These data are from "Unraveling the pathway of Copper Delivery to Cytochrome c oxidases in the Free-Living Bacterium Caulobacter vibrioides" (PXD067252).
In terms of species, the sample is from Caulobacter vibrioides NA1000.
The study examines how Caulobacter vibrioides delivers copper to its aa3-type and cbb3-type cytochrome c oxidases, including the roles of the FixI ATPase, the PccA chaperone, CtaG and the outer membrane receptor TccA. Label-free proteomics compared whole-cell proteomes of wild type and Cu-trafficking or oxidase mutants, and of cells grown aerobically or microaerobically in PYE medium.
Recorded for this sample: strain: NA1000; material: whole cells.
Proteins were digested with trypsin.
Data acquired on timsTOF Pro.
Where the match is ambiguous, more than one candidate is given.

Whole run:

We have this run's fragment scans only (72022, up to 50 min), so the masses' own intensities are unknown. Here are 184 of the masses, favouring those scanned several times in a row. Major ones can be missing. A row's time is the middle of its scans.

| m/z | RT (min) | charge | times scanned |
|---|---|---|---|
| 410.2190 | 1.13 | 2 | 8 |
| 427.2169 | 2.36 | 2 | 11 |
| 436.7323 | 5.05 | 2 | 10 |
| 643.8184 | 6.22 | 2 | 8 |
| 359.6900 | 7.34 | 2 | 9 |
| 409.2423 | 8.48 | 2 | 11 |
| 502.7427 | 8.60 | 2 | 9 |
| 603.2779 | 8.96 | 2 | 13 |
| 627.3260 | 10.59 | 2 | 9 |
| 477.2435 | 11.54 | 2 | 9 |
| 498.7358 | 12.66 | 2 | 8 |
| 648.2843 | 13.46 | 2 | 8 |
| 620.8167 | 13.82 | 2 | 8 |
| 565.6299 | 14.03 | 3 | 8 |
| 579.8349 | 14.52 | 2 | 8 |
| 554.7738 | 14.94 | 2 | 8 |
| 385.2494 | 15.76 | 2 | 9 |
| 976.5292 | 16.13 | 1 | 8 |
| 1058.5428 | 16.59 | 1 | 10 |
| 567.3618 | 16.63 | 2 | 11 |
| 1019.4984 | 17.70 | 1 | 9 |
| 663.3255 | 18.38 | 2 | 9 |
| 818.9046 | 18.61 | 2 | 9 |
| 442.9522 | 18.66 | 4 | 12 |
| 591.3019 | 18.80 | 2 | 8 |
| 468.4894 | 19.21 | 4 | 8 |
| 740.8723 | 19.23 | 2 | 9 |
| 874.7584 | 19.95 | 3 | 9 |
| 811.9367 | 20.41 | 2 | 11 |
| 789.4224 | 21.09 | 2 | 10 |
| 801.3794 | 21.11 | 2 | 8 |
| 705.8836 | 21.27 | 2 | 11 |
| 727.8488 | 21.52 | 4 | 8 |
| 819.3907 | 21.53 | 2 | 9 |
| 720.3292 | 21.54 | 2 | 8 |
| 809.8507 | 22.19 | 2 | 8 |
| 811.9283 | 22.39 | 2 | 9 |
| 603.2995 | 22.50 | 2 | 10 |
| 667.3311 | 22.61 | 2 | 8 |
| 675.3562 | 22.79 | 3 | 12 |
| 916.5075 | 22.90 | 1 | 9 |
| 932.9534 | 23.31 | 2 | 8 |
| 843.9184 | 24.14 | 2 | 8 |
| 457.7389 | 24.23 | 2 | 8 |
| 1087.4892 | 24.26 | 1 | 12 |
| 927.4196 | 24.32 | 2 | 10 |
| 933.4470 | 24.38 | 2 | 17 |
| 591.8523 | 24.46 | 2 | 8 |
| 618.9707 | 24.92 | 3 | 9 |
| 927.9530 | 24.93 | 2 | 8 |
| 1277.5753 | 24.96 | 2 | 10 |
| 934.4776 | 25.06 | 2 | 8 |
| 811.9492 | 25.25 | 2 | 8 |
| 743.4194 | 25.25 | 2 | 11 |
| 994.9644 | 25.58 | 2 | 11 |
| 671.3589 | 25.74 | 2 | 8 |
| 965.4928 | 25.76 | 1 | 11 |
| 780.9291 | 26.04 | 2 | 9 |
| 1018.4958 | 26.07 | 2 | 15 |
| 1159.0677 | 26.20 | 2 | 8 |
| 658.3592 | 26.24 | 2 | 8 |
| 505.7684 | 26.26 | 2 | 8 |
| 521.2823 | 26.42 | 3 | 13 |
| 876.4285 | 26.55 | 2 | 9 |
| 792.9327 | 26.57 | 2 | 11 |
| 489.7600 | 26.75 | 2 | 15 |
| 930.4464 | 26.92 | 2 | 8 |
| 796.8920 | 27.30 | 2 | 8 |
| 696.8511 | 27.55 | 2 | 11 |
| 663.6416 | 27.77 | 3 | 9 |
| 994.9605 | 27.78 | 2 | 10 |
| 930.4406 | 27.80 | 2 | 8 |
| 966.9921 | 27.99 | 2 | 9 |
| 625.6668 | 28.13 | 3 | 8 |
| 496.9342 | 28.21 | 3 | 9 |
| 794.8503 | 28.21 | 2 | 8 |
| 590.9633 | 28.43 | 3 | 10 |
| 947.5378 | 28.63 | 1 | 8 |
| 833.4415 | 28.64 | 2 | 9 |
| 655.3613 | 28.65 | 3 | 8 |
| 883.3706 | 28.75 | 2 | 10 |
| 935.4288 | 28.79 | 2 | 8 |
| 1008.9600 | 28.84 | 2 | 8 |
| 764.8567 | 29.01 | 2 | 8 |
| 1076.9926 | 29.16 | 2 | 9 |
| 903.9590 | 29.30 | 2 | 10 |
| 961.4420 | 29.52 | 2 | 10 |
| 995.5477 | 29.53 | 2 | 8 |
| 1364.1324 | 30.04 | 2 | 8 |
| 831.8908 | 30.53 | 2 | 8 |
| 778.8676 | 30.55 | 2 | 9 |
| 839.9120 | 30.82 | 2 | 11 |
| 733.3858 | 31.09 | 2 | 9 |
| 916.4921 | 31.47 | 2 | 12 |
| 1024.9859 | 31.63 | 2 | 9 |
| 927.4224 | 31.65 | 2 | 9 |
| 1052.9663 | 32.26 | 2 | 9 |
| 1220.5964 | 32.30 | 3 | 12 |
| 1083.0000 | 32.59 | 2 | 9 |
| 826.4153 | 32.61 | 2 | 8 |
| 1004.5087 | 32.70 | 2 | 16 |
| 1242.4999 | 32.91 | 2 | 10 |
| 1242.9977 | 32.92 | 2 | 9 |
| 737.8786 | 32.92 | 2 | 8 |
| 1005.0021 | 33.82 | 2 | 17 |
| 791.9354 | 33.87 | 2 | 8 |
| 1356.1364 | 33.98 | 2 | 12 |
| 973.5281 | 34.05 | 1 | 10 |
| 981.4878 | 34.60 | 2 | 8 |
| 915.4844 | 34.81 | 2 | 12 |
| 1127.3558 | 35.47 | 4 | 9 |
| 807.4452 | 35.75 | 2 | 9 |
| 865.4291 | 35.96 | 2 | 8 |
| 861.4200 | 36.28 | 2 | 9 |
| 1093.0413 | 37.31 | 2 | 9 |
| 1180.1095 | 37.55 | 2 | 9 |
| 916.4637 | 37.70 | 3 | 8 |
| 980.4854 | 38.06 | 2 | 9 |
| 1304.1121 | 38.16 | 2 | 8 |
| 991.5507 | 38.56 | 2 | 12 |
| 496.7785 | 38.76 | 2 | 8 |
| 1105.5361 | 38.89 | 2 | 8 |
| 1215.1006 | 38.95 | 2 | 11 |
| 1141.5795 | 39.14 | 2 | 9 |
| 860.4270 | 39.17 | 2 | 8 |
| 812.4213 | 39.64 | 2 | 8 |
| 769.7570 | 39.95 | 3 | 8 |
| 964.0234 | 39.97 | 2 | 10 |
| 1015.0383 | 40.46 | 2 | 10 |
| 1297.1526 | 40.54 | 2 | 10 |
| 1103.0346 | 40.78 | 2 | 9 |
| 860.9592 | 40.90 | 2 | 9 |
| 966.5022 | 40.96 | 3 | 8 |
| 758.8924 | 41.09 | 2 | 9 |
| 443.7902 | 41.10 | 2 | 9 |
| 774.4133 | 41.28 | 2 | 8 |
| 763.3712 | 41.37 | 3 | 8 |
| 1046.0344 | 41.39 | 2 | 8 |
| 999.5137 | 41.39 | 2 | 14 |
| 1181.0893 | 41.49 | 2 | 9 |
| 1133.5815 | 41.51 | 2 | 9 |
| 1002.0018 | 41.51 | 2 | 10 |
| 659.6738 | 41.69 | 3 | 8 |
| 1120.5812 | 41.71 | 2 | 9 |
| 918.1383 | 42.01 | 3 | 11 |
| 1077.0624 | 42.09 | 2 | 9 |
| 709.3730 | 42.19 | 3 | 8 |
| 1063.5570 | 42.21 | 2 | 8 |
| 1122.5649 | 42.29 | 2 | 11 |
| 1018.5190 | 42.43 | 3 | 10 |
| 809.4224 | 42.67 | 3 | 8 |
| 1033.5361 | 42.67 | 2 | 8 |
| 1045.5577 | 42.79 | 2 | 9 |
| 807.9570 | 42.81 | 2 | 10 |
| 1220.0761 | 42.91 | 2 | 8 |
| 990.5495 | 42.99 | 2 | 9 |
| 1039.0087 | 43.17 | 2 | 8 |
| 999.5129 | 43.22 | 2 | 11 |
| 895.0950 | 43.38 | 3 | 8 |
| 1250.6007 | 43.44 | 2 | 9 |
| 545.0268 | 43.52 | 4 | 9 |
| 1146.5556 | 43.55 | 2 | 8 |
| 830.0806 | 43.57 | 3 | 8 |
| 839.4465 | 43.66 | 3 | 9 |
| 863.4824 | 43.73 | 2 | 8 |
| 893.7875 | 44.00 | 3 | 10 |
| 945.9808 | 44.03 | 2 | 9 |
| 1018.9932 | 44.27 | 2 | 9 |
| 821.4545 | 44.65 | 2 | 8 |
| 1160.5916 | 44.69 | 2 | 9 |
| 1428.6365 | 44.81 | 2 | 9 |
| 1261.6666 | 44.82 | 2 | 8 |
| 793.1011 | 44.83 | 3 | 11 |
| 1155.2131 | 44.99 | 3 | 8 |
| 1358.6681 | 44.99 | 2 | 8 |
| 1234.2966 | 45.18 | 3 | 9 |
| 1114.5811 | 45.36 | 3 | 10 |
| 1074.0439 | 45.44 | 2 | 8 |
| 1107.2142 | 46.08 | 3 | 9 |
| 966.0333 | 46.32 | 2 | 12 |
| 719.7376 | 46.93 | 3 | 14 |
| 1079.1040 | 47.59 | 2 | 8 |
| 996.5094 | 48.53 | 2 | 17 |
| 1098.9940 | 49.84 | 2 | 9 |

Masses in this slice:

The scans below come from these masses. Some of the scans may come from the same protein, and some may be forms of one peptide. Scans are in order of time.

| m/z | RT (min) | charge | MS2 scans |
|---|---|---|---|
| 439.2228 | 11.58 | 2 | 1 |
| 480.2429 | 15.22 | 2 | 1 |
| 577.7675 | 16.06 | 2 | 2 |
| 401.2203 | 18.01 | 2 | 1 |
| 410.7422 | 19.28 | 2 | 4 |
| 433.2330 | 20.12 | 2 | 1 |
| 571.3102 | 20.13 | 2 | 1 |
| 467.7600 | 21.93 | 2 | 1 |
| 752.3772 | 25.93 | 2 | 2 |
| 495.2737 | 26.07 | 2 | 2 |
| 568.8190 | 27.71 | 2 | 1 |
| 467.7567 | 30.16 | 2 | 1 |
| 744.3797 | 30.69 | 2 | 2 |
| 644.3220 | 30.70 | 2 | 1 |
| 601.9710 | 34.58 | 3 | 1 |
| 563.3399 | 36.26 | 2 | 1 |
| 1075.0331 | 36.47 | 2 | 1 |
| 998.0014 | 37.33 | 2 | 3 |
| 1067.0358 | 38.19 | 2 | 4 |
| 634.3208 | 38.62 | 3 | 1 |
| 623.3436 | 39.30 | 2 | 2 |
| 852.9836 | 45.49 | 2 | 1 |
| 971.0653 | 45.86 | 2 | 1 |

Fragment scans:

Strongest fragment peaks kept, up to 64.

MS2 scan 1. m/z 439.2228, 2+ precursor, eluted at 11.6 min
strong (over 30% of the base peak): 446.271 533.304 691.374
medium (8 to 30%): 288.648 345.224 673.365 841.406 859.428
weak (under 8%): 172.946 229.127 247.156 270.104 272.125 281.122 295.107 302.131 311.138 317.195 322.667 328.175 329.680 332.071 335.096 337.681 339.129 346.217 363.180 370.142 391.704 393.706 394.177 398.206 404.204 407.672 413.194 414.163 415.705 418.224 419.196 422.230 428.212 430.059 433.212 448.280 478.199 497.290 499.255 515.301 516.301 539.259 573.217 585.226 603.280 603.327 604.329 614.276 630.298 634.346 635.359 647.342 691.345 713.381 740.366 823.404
Interpretation: GEGTSTVAR
Confidence: 99%
Alternatives: none found
Protein: Polysaccharide autokinase-related protein hfsB (hfsB, A0A0H3CAV0)
Interpreted peaks: 345.22: y3 +VAR, 446.27: y4 +T, 533.30: y5 +S, 634.35: y6 +T, 691.37: y7 +G, 229.13: y2-NH3, 673.37: y7-H2O, 414.16: b5-H2O, 614.28: b7-H2O

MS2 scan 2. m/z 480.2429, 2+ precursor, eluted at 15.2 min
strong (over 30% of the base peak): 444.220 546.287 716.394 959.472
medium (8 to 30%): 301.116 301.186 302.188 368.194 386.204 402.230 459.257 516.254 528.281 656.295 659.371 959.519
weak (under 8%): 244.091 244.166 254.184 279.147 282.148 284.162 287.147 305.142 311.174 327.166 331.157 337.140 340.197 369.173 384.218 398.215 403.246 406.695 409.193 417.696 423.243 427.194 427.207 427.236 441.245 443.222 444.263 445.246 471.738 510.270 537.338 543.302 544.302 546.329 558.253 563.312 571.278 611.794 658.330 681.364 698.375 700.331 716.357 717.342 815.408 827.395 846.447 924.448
Interpretation: GGEGLSGTGPK
Confidence: 99%
Alternatives: none found
Protein: Bifunctional protein PutA (putA, A0A0H3C5Q1)
Interpreted peaks: 244.17: y2 +PK, 301.19: y3 +G, 402.23: y4 +T, 459.26: y5 +G, 546.29: y6 +S, 659.37: y7 +L, 716.39: y8 +G, 244.09: b3 +GGE, 301.12: b4 +G, 558.25: b7 +LSG, 284.16: y3-NH3, 384.22: y4-H2O, 441.25: y5-H2O, 528.28: y6-H2O, 698.38: y8-H2O, 443.22: y10-NH3++, 959.47: prec

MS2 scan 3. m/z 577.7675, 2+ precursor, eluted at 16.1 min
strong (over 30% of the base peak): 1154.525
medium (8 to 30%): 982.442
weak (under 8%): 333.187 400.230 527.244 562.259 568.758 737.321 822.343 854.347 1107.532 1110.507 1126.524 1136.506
Interpretation: unidentified

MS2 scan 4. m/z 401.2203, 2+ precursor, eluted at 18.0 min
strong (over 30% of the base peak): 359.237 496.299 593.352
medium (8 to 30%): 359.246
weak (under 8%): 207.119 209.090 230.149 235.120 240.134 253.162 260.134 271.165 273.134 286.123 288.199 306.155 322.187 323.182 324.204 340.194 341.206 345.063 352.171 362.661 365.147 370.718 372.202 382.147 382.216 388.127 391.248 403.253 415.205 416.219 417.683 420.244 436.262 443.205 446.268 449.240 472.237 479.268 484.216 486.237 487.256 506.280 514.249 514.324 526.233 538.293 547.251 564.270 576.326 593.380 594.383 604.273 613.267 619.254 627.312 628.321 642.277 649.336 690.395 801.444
Interpretation: none found

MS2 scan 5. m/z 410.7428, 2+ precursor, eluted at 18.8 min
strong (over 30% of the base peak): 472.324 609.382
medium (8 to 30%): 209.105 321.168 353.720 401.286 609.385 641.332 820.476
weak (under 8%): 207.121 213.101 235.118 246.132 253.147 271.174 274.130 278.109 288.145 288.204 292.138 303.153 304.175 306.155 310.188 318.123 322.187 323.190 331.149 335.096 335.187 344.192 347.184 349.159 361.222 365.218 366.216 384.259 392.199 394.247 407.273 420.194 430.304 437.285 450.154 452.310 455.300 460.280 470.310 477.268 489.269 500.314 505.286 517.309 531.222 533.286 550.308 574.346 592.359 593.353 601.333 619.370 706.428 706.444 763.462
Interpretation: GGPHALLR
Confidence: 99%
Alternatives: none found
Protein: Bifunctional protein PutA (putA, A0A0H3C5Q1)
Interpreted peaks: 288.20: y2 +LR, 401.29: y3 +L, 472.32: y4 +A, 609.38: y5 +H, 706.44: y6 +P, 353.72: y6++, 763.46: y7 +G, 349.16: b4, 420.19: b5 +A, 533.29: b6 +L, 271.17: y2-NH3, 384.26: y3-NH3, 455.30: y4-NH3, 592.36: y5-NH3, 331.15: b4-H2O, 321.17: a4, 505.29: a6, 820.48: prec, 209.11: int(HA), 235.12: int(PH), 292.14: int(GPH), 306.16: int(PHA), 322.19: int(HAL)

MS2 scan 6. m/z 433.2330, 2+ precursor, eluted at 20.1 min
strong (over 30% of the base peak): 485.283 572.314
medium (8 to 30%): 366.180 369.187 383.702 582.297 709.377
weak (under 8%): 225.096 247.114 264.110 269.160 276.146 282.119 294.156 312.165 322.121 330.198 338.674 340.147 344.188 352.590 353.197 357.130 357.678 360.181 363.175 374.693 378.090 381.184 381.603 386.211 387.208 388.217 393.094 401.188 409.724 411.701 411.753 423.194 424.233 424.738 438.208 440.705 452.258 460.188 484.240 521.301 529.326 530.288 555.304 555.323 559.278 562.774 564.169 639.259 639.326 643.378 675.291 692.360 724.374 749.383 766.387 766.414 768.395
Interpretation: VGHSVGGPR
Confidence: 98%
Alternatives: none found
Protein: Polysaccharide autokinase-related protein hfsB (hfsB, A0A0H3CAV0)
Interpreted peaks: 386.21: y4, 485.28: y5 +V, 572.31: y6 +S, 709.38: y7 +H, 766.39: y8 +G, 383.70: y8++, 294.16: b3 +VGH, 381.18: b4 +S, 312.17: y3-NH3, 369.19: y4-NH3, 692.36: y7-NH3, 749.38: y8-NH3, 374.69: y8-H2O++, 276.15: b3-H2O, 363.18: b4-H2O, 424.23: prec-H2O++, 225.10: int(HS), 264.11: int(GHS-H2O), 282.12: int(GHS)

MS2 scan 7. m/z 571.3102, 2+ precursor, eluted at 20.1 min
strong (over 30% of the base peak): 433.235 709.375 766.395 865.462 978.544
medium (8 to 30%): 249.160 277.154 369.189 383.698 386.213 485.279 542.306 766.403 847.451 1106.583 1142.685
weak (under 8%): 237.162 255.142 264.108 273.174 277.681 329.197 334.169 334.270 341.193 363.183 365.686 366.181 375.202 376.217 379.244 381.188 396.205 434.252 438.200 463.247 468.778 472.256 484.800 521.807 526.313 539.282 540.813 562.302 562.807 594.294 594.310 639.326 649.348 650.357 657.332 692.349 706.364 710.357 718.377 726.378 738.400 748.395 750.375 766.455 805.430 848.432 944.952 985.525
Relative to scan 6, the neutral mass is about 276.15 Da heavier. Recurring here: that scan's y4, y5, y7, y8 and y8++. Shifted by that mass: that scan's b4 to 657.33 (b6 here).
Interpretation: YLVGHSVGGPR
Confidence: 99%
Alternatives: none found
Protein: Polysaccharide autokinase-related protein hfsB (hfsB, A0A0H3CAV0)
Interpreted peaks: 329.20: y3 +GPR, 386.21: y4 +G, 485.28: y5 +V, 709.38: y7 +HS, 766.40: y8 +G, 383.70: y8++, 865.46: y9 +V, 433.24: y9++, 978.54: y10 +L, 277.15: b2 +YL, 376.22: b3 +V, 657.33: b6 +GHS, 255.14: y2-NH3, 369.19: y4-NH3, 692.35: y7-NH3, 748.40: y8-H2O, 847.45: y9-H2O, 848.43: y9-NH3, 639.33: b6-H2O, 738.40: b7-H2O, 249.16: a2, 562.30: prec-H2O++, 381.19: int(VGHS)

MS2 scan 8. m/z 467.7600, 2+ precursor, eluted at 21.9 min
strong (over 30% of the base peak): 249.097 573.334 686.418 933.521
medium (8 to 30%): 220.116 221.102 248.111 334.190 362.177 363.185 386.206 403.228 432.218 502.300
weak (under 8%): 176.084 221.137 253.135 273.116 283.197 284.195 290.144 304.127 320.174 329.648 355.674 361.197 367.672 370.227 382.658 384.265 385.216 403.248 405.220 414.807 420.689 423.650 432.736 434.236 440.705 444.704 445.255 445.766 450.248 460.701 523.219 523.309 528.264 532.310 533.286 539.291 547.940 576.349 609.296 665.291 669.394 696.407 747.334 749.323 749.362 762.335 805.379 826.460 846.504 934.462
Interpretation: (pyro)-QHIAVLDR
Confidence: 99%
Alternatives: none found
Protein: non-reducing end alpha-L-arabinofuranosidase (abfA, A0A0H3C6Q9)
Interpreted peaks: 290.14: y2 +DR, 403.23: y3 +L, 502.30: y4 +V, 573.33: y5 +A, 686.42: y6 +I, 249.10: b2 +(pyro)-QH, 362.18: b3 +I, 273.12: y2-NH3, 385.22: y3-H2O, 386.21: y3-NH3, 669.39: y6-NH3, 221.10: a2, 334.19: a3, 284.20: int(IAV)

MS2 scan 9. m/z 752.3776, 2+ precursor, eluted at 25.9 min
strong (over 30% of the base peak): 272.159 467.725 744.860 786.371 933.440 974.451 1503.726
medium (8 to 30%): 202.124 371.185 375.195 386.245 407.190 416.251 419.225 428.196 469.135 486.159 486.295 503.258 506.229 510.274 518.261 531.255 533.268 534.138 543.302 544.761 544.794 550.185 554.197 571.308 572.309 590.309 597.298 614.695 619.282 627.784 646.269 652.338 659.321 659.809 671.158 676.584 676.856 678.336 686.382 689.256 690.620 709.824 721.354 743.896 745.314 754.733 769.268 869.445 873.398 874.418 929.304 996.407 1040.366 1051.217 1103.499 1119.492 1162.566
Interpretation: TVAIGEPSAEM(ox)VQR
Confidence: 90%
Alternatives: none found
Protein: Xaa-pro aminopeptidase (CCNA_01593, A0A0H3C8H0)
Interpreted peaks: 678.34: y5, 933.44: y8 +PSA, 1119.49: y10 +GE, 272.16: b3 +TVA, 571.31: b6 +IGE, 869.45: y8-CH4SO

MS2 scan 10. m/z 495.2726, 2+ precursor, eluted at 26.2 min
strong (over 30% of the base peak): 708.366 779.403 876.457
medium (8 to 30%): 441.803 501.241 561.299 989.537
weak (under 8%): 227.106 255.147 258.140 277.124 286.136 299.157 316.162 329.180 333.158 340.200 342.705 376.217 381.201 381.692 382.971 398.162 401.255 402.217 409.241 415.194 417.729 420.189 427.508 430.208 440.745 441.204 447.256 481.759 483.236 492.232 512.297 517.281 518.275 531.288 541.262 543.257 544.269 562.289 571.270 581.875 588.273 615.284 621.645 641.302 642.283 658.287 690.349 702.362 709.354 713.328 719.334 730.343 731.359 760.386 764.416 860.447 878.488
Interpretation: IPAFNASAAK
Confidence: 99%
Alternatives: none found
Protein: non-reducing end alpha-L-arabinofuranosidase (abfA, A0A0H3C6Q9)
Interpreted peaks: 376.22: y4, 447.26: y5 +A, 561.30: y6 +N, 708.37: y7 +F, 779.40: y8 +A, 876.46: y9 +P, 544.27: y6-NH3, 690.35: y7-H2O, 381.20: y8-H2O++, 381.69: y8-NH3++, 989.54: prec, 333.16: int(AFN), 420.19: int(FNAS), 430.21: int(PAFN), 501.24: int(PAFNA), 588.27: int(PAFNAS)

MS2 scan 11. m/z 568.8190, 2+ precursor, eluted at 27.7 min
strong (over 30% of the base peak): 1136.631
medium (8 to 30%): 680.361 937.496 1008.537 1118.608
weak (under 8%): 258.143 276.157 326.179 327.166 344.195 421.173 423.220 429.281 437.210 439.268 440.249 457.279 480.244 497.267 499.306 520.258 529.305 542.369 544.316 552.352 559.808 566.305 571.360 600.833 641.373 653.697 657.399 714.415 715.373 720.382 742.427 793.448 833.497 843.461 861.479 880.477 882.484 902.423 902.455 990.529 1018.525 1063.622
Interpretation: KAGSIISGFEK
Confidence: 99%
Alternatives: none found
Protein: RNA-binding protein, YlxR family (CCNA_00042, A0A0H3C2L2)
Interpreted peaks: 276.16: y2 +EK, 423.22: y3 +F, 480.24: y4 +G, 680.36: y6 +IS, 793.45: y7 +I, 880.48: y8 +S, 937.50: y9 +G, 1008.54: y10 +A, 344.20: b4, 457.28: b5 +I, 657.40: b7 +IS, 714.42: b8 +G, 861.48: b9 +F, 990.53: b10 +E, 258.14: y2-H2O, 326.18: b4-H2O, 327.17: b4-NH3, 439.27: b5-H2O, 440.25: b5-NH3, 552.35: b6-H2O, 843.46: b9-H2O, 429.28: a5, 559.81: prec-H2O++, 1136.63: prec, 421.17: int(SGFE)

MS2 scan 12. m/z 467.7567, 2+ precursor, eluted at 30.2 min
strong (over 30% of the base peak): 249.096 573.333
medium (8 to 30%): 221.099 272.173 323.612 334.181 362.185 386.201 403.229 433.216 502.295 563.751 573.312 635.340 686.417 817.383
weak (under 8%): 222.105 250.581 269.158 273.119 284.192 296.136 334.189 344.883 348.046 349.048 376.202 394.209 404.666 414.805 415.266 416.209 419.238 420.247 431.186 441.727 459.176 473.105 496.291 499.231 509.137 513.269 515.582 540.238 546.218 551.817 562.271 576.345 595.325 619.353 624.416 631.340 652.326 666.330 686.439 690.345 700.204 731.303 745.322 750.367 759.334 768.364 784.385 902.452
Same precursor as scan 8, but 8 min later. Recurring here: that scan's b2, b3, y3, y4, y5 and y6.
Interpretation: (pyro)-QHIAVLDR
Confidence: 98%
Alternatives: none found
Protein: non-reducing end alpha-L-arabinofuranosidase (abfA, A0A0H3C6Q9)
Interpreted peaks: 403.23: y3 +LDR, 502.30: y4 +V, 573.33: y5 +A, 686.42: y6 +I, 249.10: b2 +(pyro)-QH, 362.19: b3 +I, 433.22: b4 +A, 273.12: y2-NH3, 386.20: y3-NH3, 221.10: a2, 334.19: a3

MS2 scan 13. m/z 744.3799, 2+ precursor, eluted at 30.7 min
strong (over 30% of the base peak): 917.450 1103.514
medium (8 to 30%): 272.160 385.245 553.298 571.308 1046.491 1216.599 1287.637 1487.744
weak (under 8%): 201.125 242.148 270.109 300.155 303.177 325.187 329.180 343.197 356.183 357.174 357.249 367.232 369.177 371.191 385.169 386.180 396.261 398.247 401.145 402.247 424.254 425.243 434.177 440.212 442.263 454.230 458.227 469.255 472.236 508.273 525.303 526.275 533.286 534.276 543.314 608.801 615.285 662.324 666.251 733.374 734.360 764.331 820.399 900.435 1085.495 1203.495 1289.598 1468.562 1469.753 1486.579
Against scan 9, the neutral mass is about 16.00 Da lighter. The peaks in common include that scan's b3 and b6. Moved by the same mass: that scan's y5 to 662.32, y8 to 917.45, y10 to 1103.51.
Interpretation: TVAIGEPSAEMVQR
Confidence: 99%
Alternatives: none found
Protein: Xaa-pro aminopeptidase (CCNA_01593, A0A0H3C8H0)
Interpreted peaks: 303.18: y2 +QR, 402.25: y3 +V, 533.29: y4 +M, 662.32: y5 +E, 733.37: y6 +A, 820.40: y7 +S, 917.45: y8 +P, 1046.49: y9 +E, 1103.51: y10 +G, 1216.60: y11 +I, 608.80: y11++, 1287.64: y12 +A, 201.13: b2 +TV, 272.16: b3 +A, 385.25: b4 +I, 442.26: b5 +G, 571.31: b6 +E, 900.44: y8-NH3, 1085.50: y10-H2O, 367.23: b4-H2O, 424.25: b5-H2O, 553.30: b6-H2O, 357.25: a4, 543.31: a6, 1487.74: prec, 242.15: int(AIG), 300.16: int(IGE), 371.19: int(AIGE), 385.17: int(EPSA), 615.29: int(PSAEMV)

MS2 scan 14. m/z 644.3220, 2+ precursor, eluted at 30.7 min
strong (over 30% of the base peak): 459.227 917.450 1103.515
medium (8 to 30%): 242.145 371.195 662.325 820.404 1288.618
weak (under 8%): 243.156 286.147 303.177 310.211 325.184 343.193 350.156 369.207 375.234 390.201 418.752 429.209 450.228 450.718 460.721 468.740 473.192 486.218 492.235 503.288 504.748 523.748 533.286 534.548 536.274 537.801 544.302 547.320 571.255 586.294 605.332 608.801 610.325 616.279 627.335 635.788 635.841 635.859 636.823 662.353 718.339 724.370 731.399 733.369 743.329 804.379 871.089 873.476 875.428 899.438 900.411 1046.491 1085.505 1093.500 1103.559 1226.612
Compared with scan 13, the neutral mass is about 200.12 Da lighter. The peaks in common include scan 13's y4, y5, y6, y7, y8, y9, y10 and y11++. Shifted by that mass: that scan's b5 to 242.15 (b3 here), b6 to 371.20 (b4 here).
Interpretation: AIGEPSAEMVQR
Confidence: 99%
Alternatives: none found
Protein: Xaa-pro aminopeptidase (CCNA_01593, A0A0H3C8H0)
Interpreted peaks: 303.18: y2 +QR, 533.29: y4 +MV, 662.33: y5 +E, 733.37: y6 +A, 820.40: y7 +S, 917.45: y8 +P, 459.23: y8++, 1046.49: y9 +E, 523.75: y9++, 1103.52: y10 +G, 608.80: y11++ +I, 242.15: b3 +AIG, 371.20: b4 +E, 286.15: y2-NH3, 899.44: y8-H2O, 900.41: y8-NH3, 450.72: y8-NH3++, 1085.51: y10-H2O, 450.23: b5-H2O

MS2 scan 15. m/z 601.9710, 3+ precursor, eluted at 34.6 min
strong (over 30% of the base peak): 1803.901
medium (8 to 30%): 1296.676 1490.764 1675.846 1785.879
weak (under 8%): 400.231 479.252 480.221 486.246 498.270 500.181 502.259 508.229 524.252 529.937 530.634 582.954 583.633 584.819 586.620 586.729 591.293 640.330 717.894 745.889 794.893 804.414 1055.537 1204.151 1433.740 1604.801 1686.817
Interpretation: GAANGHGALPHYRPTER
Confidence: 99%
Alternatives: none found
Protein: Xaa-pro aminopeptidase (CCNA_01593, A0A0H3C8H0)
Interpreted peaks: 502.26: y4, 1055.54: y8, 584.82: y9++ +L, 1296.68: y11 +GA, 1433.74: y12 +H, 1490.76: y13 +G, 745.89: y13++, 1604.80: y14 +N, 1675.85: y15 +A, 508.23: b6, 804.41: y6-NH3, 640.33: y11-NH3++, 1803.90: prec

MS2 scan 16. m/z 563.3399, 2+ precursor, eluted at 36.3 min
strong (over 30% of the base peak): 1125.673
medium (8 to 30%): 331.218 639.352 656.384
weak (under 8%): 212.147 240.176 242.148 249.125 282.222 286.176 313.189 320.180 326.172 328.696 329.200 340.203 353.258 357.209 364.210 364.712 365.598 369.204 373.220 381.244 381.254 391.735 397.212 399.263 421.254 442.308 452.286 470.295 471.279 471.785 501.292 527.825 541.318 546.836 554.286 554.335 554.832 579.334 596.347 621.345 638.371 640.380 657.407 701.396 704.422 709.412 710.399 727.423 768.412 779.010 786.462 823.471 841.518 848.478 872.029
Interpretation: ALTLAPIDRR
Confidence: 99%
Alternatives: none found
Protein: Xaa-pro aminopeptidase (CCNA_01593, A0A0H3C8H0)
Interpreted peaks: 331.22: y2 +RR, 656.38: y5 +PID, 328.70: y5++, 727.42: y6 +A, 364.21: y6++, 471.28: y8++ +TL, 527.83: y9++ +L, 286.18: b3 +ALT, 399.26: b4 +L, 470.30: b5 +A, 541.32: y4-H2O, 638.37: y5-H2O, 639.35: y5-NH3, 320.18: y5-NH3++, 709.41: y6-H2O, 710.40: y6-NH3, 823.47: y7-NH3, 381.25: b4-H2O, 452.29: b5-H2O, 554.34: prec-H2O++, 554.83: prec-NH3++, 1125.67: prec, 326.17: int(PID), 471.79: y8++ 13C

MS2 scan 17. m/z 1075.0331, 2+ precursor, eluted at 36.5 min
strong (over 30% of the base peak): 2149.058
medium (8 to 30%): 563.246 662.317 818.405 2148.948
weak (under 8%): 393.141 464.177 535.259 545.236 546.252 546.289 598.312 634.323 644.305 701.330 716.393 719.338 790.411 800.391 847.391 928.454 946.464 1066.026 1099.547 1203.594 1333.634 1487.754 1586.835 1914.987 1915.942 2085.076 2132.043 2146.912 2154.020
Interpretation: SM(ox)TGAVVGVQPFGGEGLSGTGPK
Confidence: 90%
Alternatives: none found
Protein: Bifunctional protein PutA (putA, A0A0H3C5Q1)
Interpreted peaks: 546.29: y6, 716.39: y8 +GL, 1203.59: y13, 1487.75: y16 +GVQ, 1586.84: y17 +V, 1914.99: y21, 393.14: b4, 464.18: b5 +A, 563.25: b6 +V, 662.32: b7 +V, 719.34: b8 +G, 818.41: b9 +V, 946.46: b10 +Q, 545.24: b6-H2O, 644.31: b7-H2O, 701.33: b8-H2O, 800.39: b9-H2O, 928.45: b10-H2O, 634.32: a7, 790.41: a9, 1066.03: prec-H2O++, 2149.06: prec

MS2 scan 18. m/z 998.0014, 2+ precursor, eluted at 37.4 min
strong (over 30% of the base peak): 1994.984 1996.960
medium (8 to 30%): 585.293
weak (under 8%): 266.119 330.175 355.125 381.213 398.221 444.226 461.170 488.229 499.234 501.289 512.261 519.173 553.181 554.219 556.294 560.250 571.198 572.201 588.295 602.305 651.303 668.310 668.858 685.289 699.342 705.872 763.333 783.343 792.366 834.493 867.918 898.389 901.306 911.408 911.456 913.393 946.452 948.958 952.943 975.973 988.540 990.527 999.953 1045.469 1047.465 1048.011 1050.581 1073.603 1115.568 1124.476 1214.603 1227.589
Interpretation: FLHWLATEGQINPPDEK
Confidence: 90%
Alternatives: none found
Protein: Xaa-pro aminopeptidase (CCNA_01593, A0A0H3C8H0)
Interpreted peaks: 488.23: y4, 585.29: y5 +P, 699.34: y6 +N, 1227.59: y11, 867.92: y15++, 398.22: b3 +FLH, 705.87: b12++

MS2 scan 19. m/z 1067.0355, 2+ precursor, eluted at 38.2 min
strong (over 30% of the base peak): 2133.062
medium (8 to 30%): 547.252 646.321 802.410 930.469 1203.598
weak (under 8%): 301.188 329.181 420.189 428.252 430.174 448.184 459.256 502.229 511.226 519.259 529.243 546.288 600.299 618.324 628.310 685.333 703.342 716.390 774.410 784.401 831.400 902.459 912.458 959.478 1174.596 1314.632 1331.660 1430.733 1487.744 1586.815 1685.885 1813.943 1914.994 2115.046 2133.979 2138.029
Compared with scan 17, this peptide measures about 16.00 Da lighter. The peaks in common include that scan's y6, y8, y13, y16, y17 and y21. Moved by the same mass: scan 17's b5 to 448.18, b6 to 547.25, b7 to 646.32, b8 to 703.34, b9 to 802.41.
Interpretation: SMTGAVVGVQPFGGEGLSGTGPK
Confidence: 99%
Alternatives: none found
Protein: Bifunctional protein PutA (putA, A0A0H3C5Q1)
Interpreted peaks: 301.19: y3 +GPK, 459.26: y5 +GT, 546.29: y6 +S, 716.39: y8 +GL, 902.46: y10 +GE, 959.48: y11 +G, 1203.60: y13 +PF, 1331.66: y14 +Q, 1430.73: y15 +V, 1487.74: y16 +G, 1586.82: y17 +V, 1685.89: y18 +V, 1813.94: y20 +GA, 1914.99: y21 +T, 448.18: b5, 547.25: b6 +V, 646.32: b7 +V, 703.34: b8 +G, 802.41: b9 +V, 930.47: b10 +Q, 1174.60: b12 +PF, 1314.63: y14-NH3, 430.17: b5-H2O, 529.24: b6-H2O, 628.31: b7-H2O, 685.33: b8-H2O, 784.40: b9-H2O, 912.46: b10-H2O, 420.19: a5, 519.26: a6, 618.32: a7, 2133.06: prec, 329.18: int(TGAV)

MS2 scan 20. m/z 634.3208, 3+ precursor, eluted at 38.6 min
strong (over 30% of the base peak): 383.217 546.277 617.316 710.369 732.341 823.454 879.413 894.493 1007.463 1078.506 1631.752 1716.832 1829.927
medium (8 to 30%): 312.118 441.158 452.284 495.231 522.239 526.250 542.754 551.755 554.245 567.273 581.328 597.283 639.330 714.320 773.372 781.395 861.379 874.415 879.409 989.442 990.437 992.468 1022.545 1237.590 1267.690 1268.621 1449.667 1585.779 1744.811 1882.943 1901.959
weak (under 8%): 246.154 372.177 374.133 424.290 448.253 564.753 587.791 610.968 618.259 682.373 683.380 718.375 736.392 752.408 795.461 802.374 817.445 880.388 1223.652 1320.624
Interpretation: ALLT(-h2o)AEEIAQFDAYHAR
Confidence: 75%
Alternatives: ALLTAE(-h2o)EIAQFDAYHAR, 10%
Protein: Xaa-pro aminopeptidase (CCNA_01593, A0A0H3C8H0)
Interpreted peaks, assuming the first: 246.15: y2 +AR, 383.22: y3 +H, 546.28: y4 +Y, 617.32: y5 +A, 732.34: y6 +D, 879.41: y7 +F, 1007.46: y8 +Q, 1078.51: y9 +A, 1320.62: y11 +EI, 1449.67: y12 +E, 802.37: y14++ +T(-h2o)A, 1716.83: y15 +L, 1829.93: y16 +L, 452.28: b5, 581.33: b6 +E, 710.37: b7 +E, 823.45: b8 +I, 894.49: b9 +A, 1022.55: b10 +Q, 714.32: y6-H2O, 989.44: y8-H2O, 990.44: y8-NH3, 495.23: y8-H2O++, 587.79: y10-NH3++, 424.29: a5, 682.37: a7, 795.46: a8, 372.18: int(EEI)

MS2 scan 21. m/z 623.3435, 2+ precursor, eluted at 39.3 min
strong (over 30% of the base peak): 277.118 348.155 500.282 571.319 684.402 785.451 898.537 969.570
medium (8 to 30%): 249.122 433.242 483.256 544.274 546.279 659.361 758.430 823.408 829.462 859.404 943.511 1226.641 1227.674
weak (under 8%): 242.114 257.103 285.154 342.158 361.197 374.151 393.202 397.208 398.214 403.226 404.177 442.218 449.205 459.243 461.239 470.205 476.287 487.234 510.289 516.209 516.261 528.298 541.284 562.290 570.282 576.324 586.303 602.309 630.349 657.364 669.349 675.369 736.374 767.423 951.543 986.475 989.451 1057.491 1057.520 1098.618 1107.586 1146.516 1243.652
Interpretation: FEALTLAPIDR
Confidence: 99%
Alternatives: none found
Protein: Xaa-pro aminopeptidase (CCNA_01593, A0A0H3C8H0)
Interpreted peaks: 403.23: y3 +IDR, 500.28: y4 +P, 571.32: y5 +A, 684.40: y6 +L, 785.45: y7 +T, 898.54: y8 +L, 969.57: y9 +A, 1098.62: y10 +E, 277.12: b2 +FE, 348.16: b3 +A, 461.24: b4 +L, 562.29: b5 +T, 675.37: b6 +L, 483.26: y4-NH3, 476.29: y9-H2O++, 544.27: b5-H2O, 657.36: b6-H2O, 249.12: a2, 433.24: a4, 397.21: int(APID)

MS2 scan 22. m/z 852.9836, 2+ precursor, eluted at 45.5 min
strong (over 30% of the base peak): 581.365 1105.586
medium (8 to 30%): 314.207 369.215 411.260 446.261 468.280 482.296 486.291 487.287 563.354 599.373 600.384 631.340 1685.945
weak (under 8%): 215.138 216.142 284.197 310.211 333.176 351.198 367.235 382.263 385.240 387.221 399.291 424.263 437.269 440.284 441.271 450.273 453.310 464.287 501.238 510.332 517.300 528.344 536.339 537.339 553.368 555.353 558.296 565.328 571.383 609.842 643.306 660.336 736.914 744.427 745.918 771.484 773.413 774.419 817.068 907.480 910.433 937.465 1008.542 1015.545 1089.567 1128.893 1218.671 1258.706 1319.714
Interpretation: no peptide assigned
Some peaks fit a peptide that may have been co-isolated: TLVATLPTYLNALEGK, 2+, precursor 852.48. Ions: 215.14: b2, 314.21: b3, 333.18: y3, 446.26: y4, 486.29: b5, 517.30: y5, 599.37: b6, 631.34: y6, 744.43: y7, 1008.54: y9, 1105.59: y10, 1218.67: y11, 1258.71: b12, 1319.71: y12

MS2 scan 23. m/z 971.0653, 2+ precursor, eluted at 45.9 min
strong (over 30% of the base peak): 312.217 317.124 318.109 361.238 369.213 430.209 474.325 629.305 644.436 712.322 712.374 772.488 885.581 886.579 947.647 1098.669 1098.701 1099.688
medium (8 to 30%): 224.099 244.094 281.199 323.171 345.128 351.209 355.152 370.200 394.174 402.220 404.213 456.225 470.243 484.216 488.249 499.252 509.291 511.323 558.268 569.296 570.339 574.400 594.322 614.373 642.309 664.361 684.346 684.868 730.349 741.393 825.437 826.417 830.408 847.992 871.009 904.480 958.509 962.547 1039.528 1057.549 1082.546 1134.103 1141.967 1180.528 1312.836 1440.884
Interpretation: MANIAQTINVLQAVILTK
Confidence: 99%
Alternatives: none found
Protein: non-reducing end alpha-L-arabinofuranosidase (abfA, A0A0H3C6Q9)
Interpreted peaks: 361.24: y3 +LTK, 474.33: y4 +I, 644.44: y6 +AV, 772.49: y7 +Q, 885.58: y8 +L, 1098.70: y10 +NV, 1312.84: y12 +TI, 1440.88: y13 +Q, 317.12: b3 +MAN, 430.21: b4 +I, 629.31: b6 +AQ, 730.35: b7 +T, 484.22: b5-NH3, 825.44: b8-H2O, 826.42: b8-NH3, 1039.53: b10-NH3, 962.55: prec-NH3++

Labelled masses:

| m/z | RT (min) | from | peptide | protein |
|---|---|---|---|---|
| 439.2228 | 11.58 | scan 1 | GEGTSTVAR | hfsB |
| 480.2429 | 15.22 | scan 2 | GGEGLSGTGPK | putA |
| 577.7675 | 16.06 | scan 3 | no label | - |
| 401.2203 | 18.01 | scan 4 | no label | - |
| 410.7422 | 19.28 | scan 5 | GGPHALLR | putA |
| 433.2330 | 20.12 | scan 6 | VGHSVGGPR | hfsB |
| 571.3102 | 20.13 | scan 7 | YLVGHSVGGPR | hfsB |
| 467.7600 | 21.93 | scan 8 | (pyro)-QHIAVLDR | abfA |
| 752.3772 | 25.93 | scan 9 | TVAIGEPSAEM(ox)VQR | Xaa-pro aminopeptidase (A0A0H3C8H0) |
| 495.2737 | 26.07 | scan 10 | IPAFNASAAK | abfA |
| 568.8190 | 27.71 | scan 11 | KAGSIISGFEK | RNA-binding protein, YlxR family (A0A0H3C2L2) |
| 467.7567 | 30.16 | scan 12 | (pyro)-QHIAVLDR | abfA |
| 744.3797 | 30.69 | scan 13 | TVAIGEPSAEMVQR | Xaa-pro aminopeptidase (A0A0H3C8H0) |
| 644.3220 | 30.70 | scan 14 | AIGEPSAEMVQR | Xaa-pro aminopeptidase (A0A0H3C8H0) |
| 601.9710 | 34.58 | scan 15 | GAANGHGALPHYRPTER | Xaa-pro aminopeptidase (A0A0H3C8H0) |
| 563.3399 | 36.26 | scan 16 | ALTLAPIDRR | Xaa-pro aminopeptidase (A0A0H3C8H0) |
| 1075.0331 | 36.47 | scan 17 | SM(ox)TGAVVGVQPFGGEGLSGTGPK | putA |
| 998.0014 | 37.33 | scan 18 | FLHWLATEGQINPPDEK | Xaa-pro aminopeptidase (A0A0H3C8H0) |
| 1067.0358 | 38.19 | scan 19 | SMTGAVVGVQPFGGEGLSGTGPK | putA |
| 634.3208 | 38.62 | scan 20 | ALLT(-h2o)AEEIAQFDAYHAR (site uncertain) | Xaa-pro aminopeptidase (A0A0H3C8H0) |
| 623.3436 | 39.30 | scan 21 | FEALTLAPIDR | Xaa-pro aminopeptidase (A0A0H3C8H0) |
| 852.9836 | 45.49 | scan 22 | no label | - |
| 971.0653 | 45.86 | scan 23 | MANIAQTINVLQAVILTK | abfA |

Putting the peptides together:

- Scans 1, 6 and 7: 3 peptides of Polysaccharide autokinase-related protein hfsB (hfsB, A0A0H3CAV0). These scans cover residues 34-42 and 115-125 of its 233 residues.
- Scans 2, 5, 17 and 19: 3 peptides of Bifunctional protein PutA (putA, A0A0H3C5Q1). These scans cover residues 975-997 and 999-1006 of its 1029 residues.
- Scans 8, 10, 12 and 23: 3 peptides of non-reducing end alpha-L-arabinofuranosidase (abfA, A0A0H3C6Q9). These scans cover residues 300-307, 364-381 and 422-431 of its 516 residues.
- Scans 9, 13, 14, 15, 16, 18, 20 and 21: 7 peptides of Xaa-pro aminopeptidase (CCNA_01593, A0A0H3C8H0). These scans cover residues 334-350, 375-391, 420-433, 547-558 and 563-579 of its 603 residues.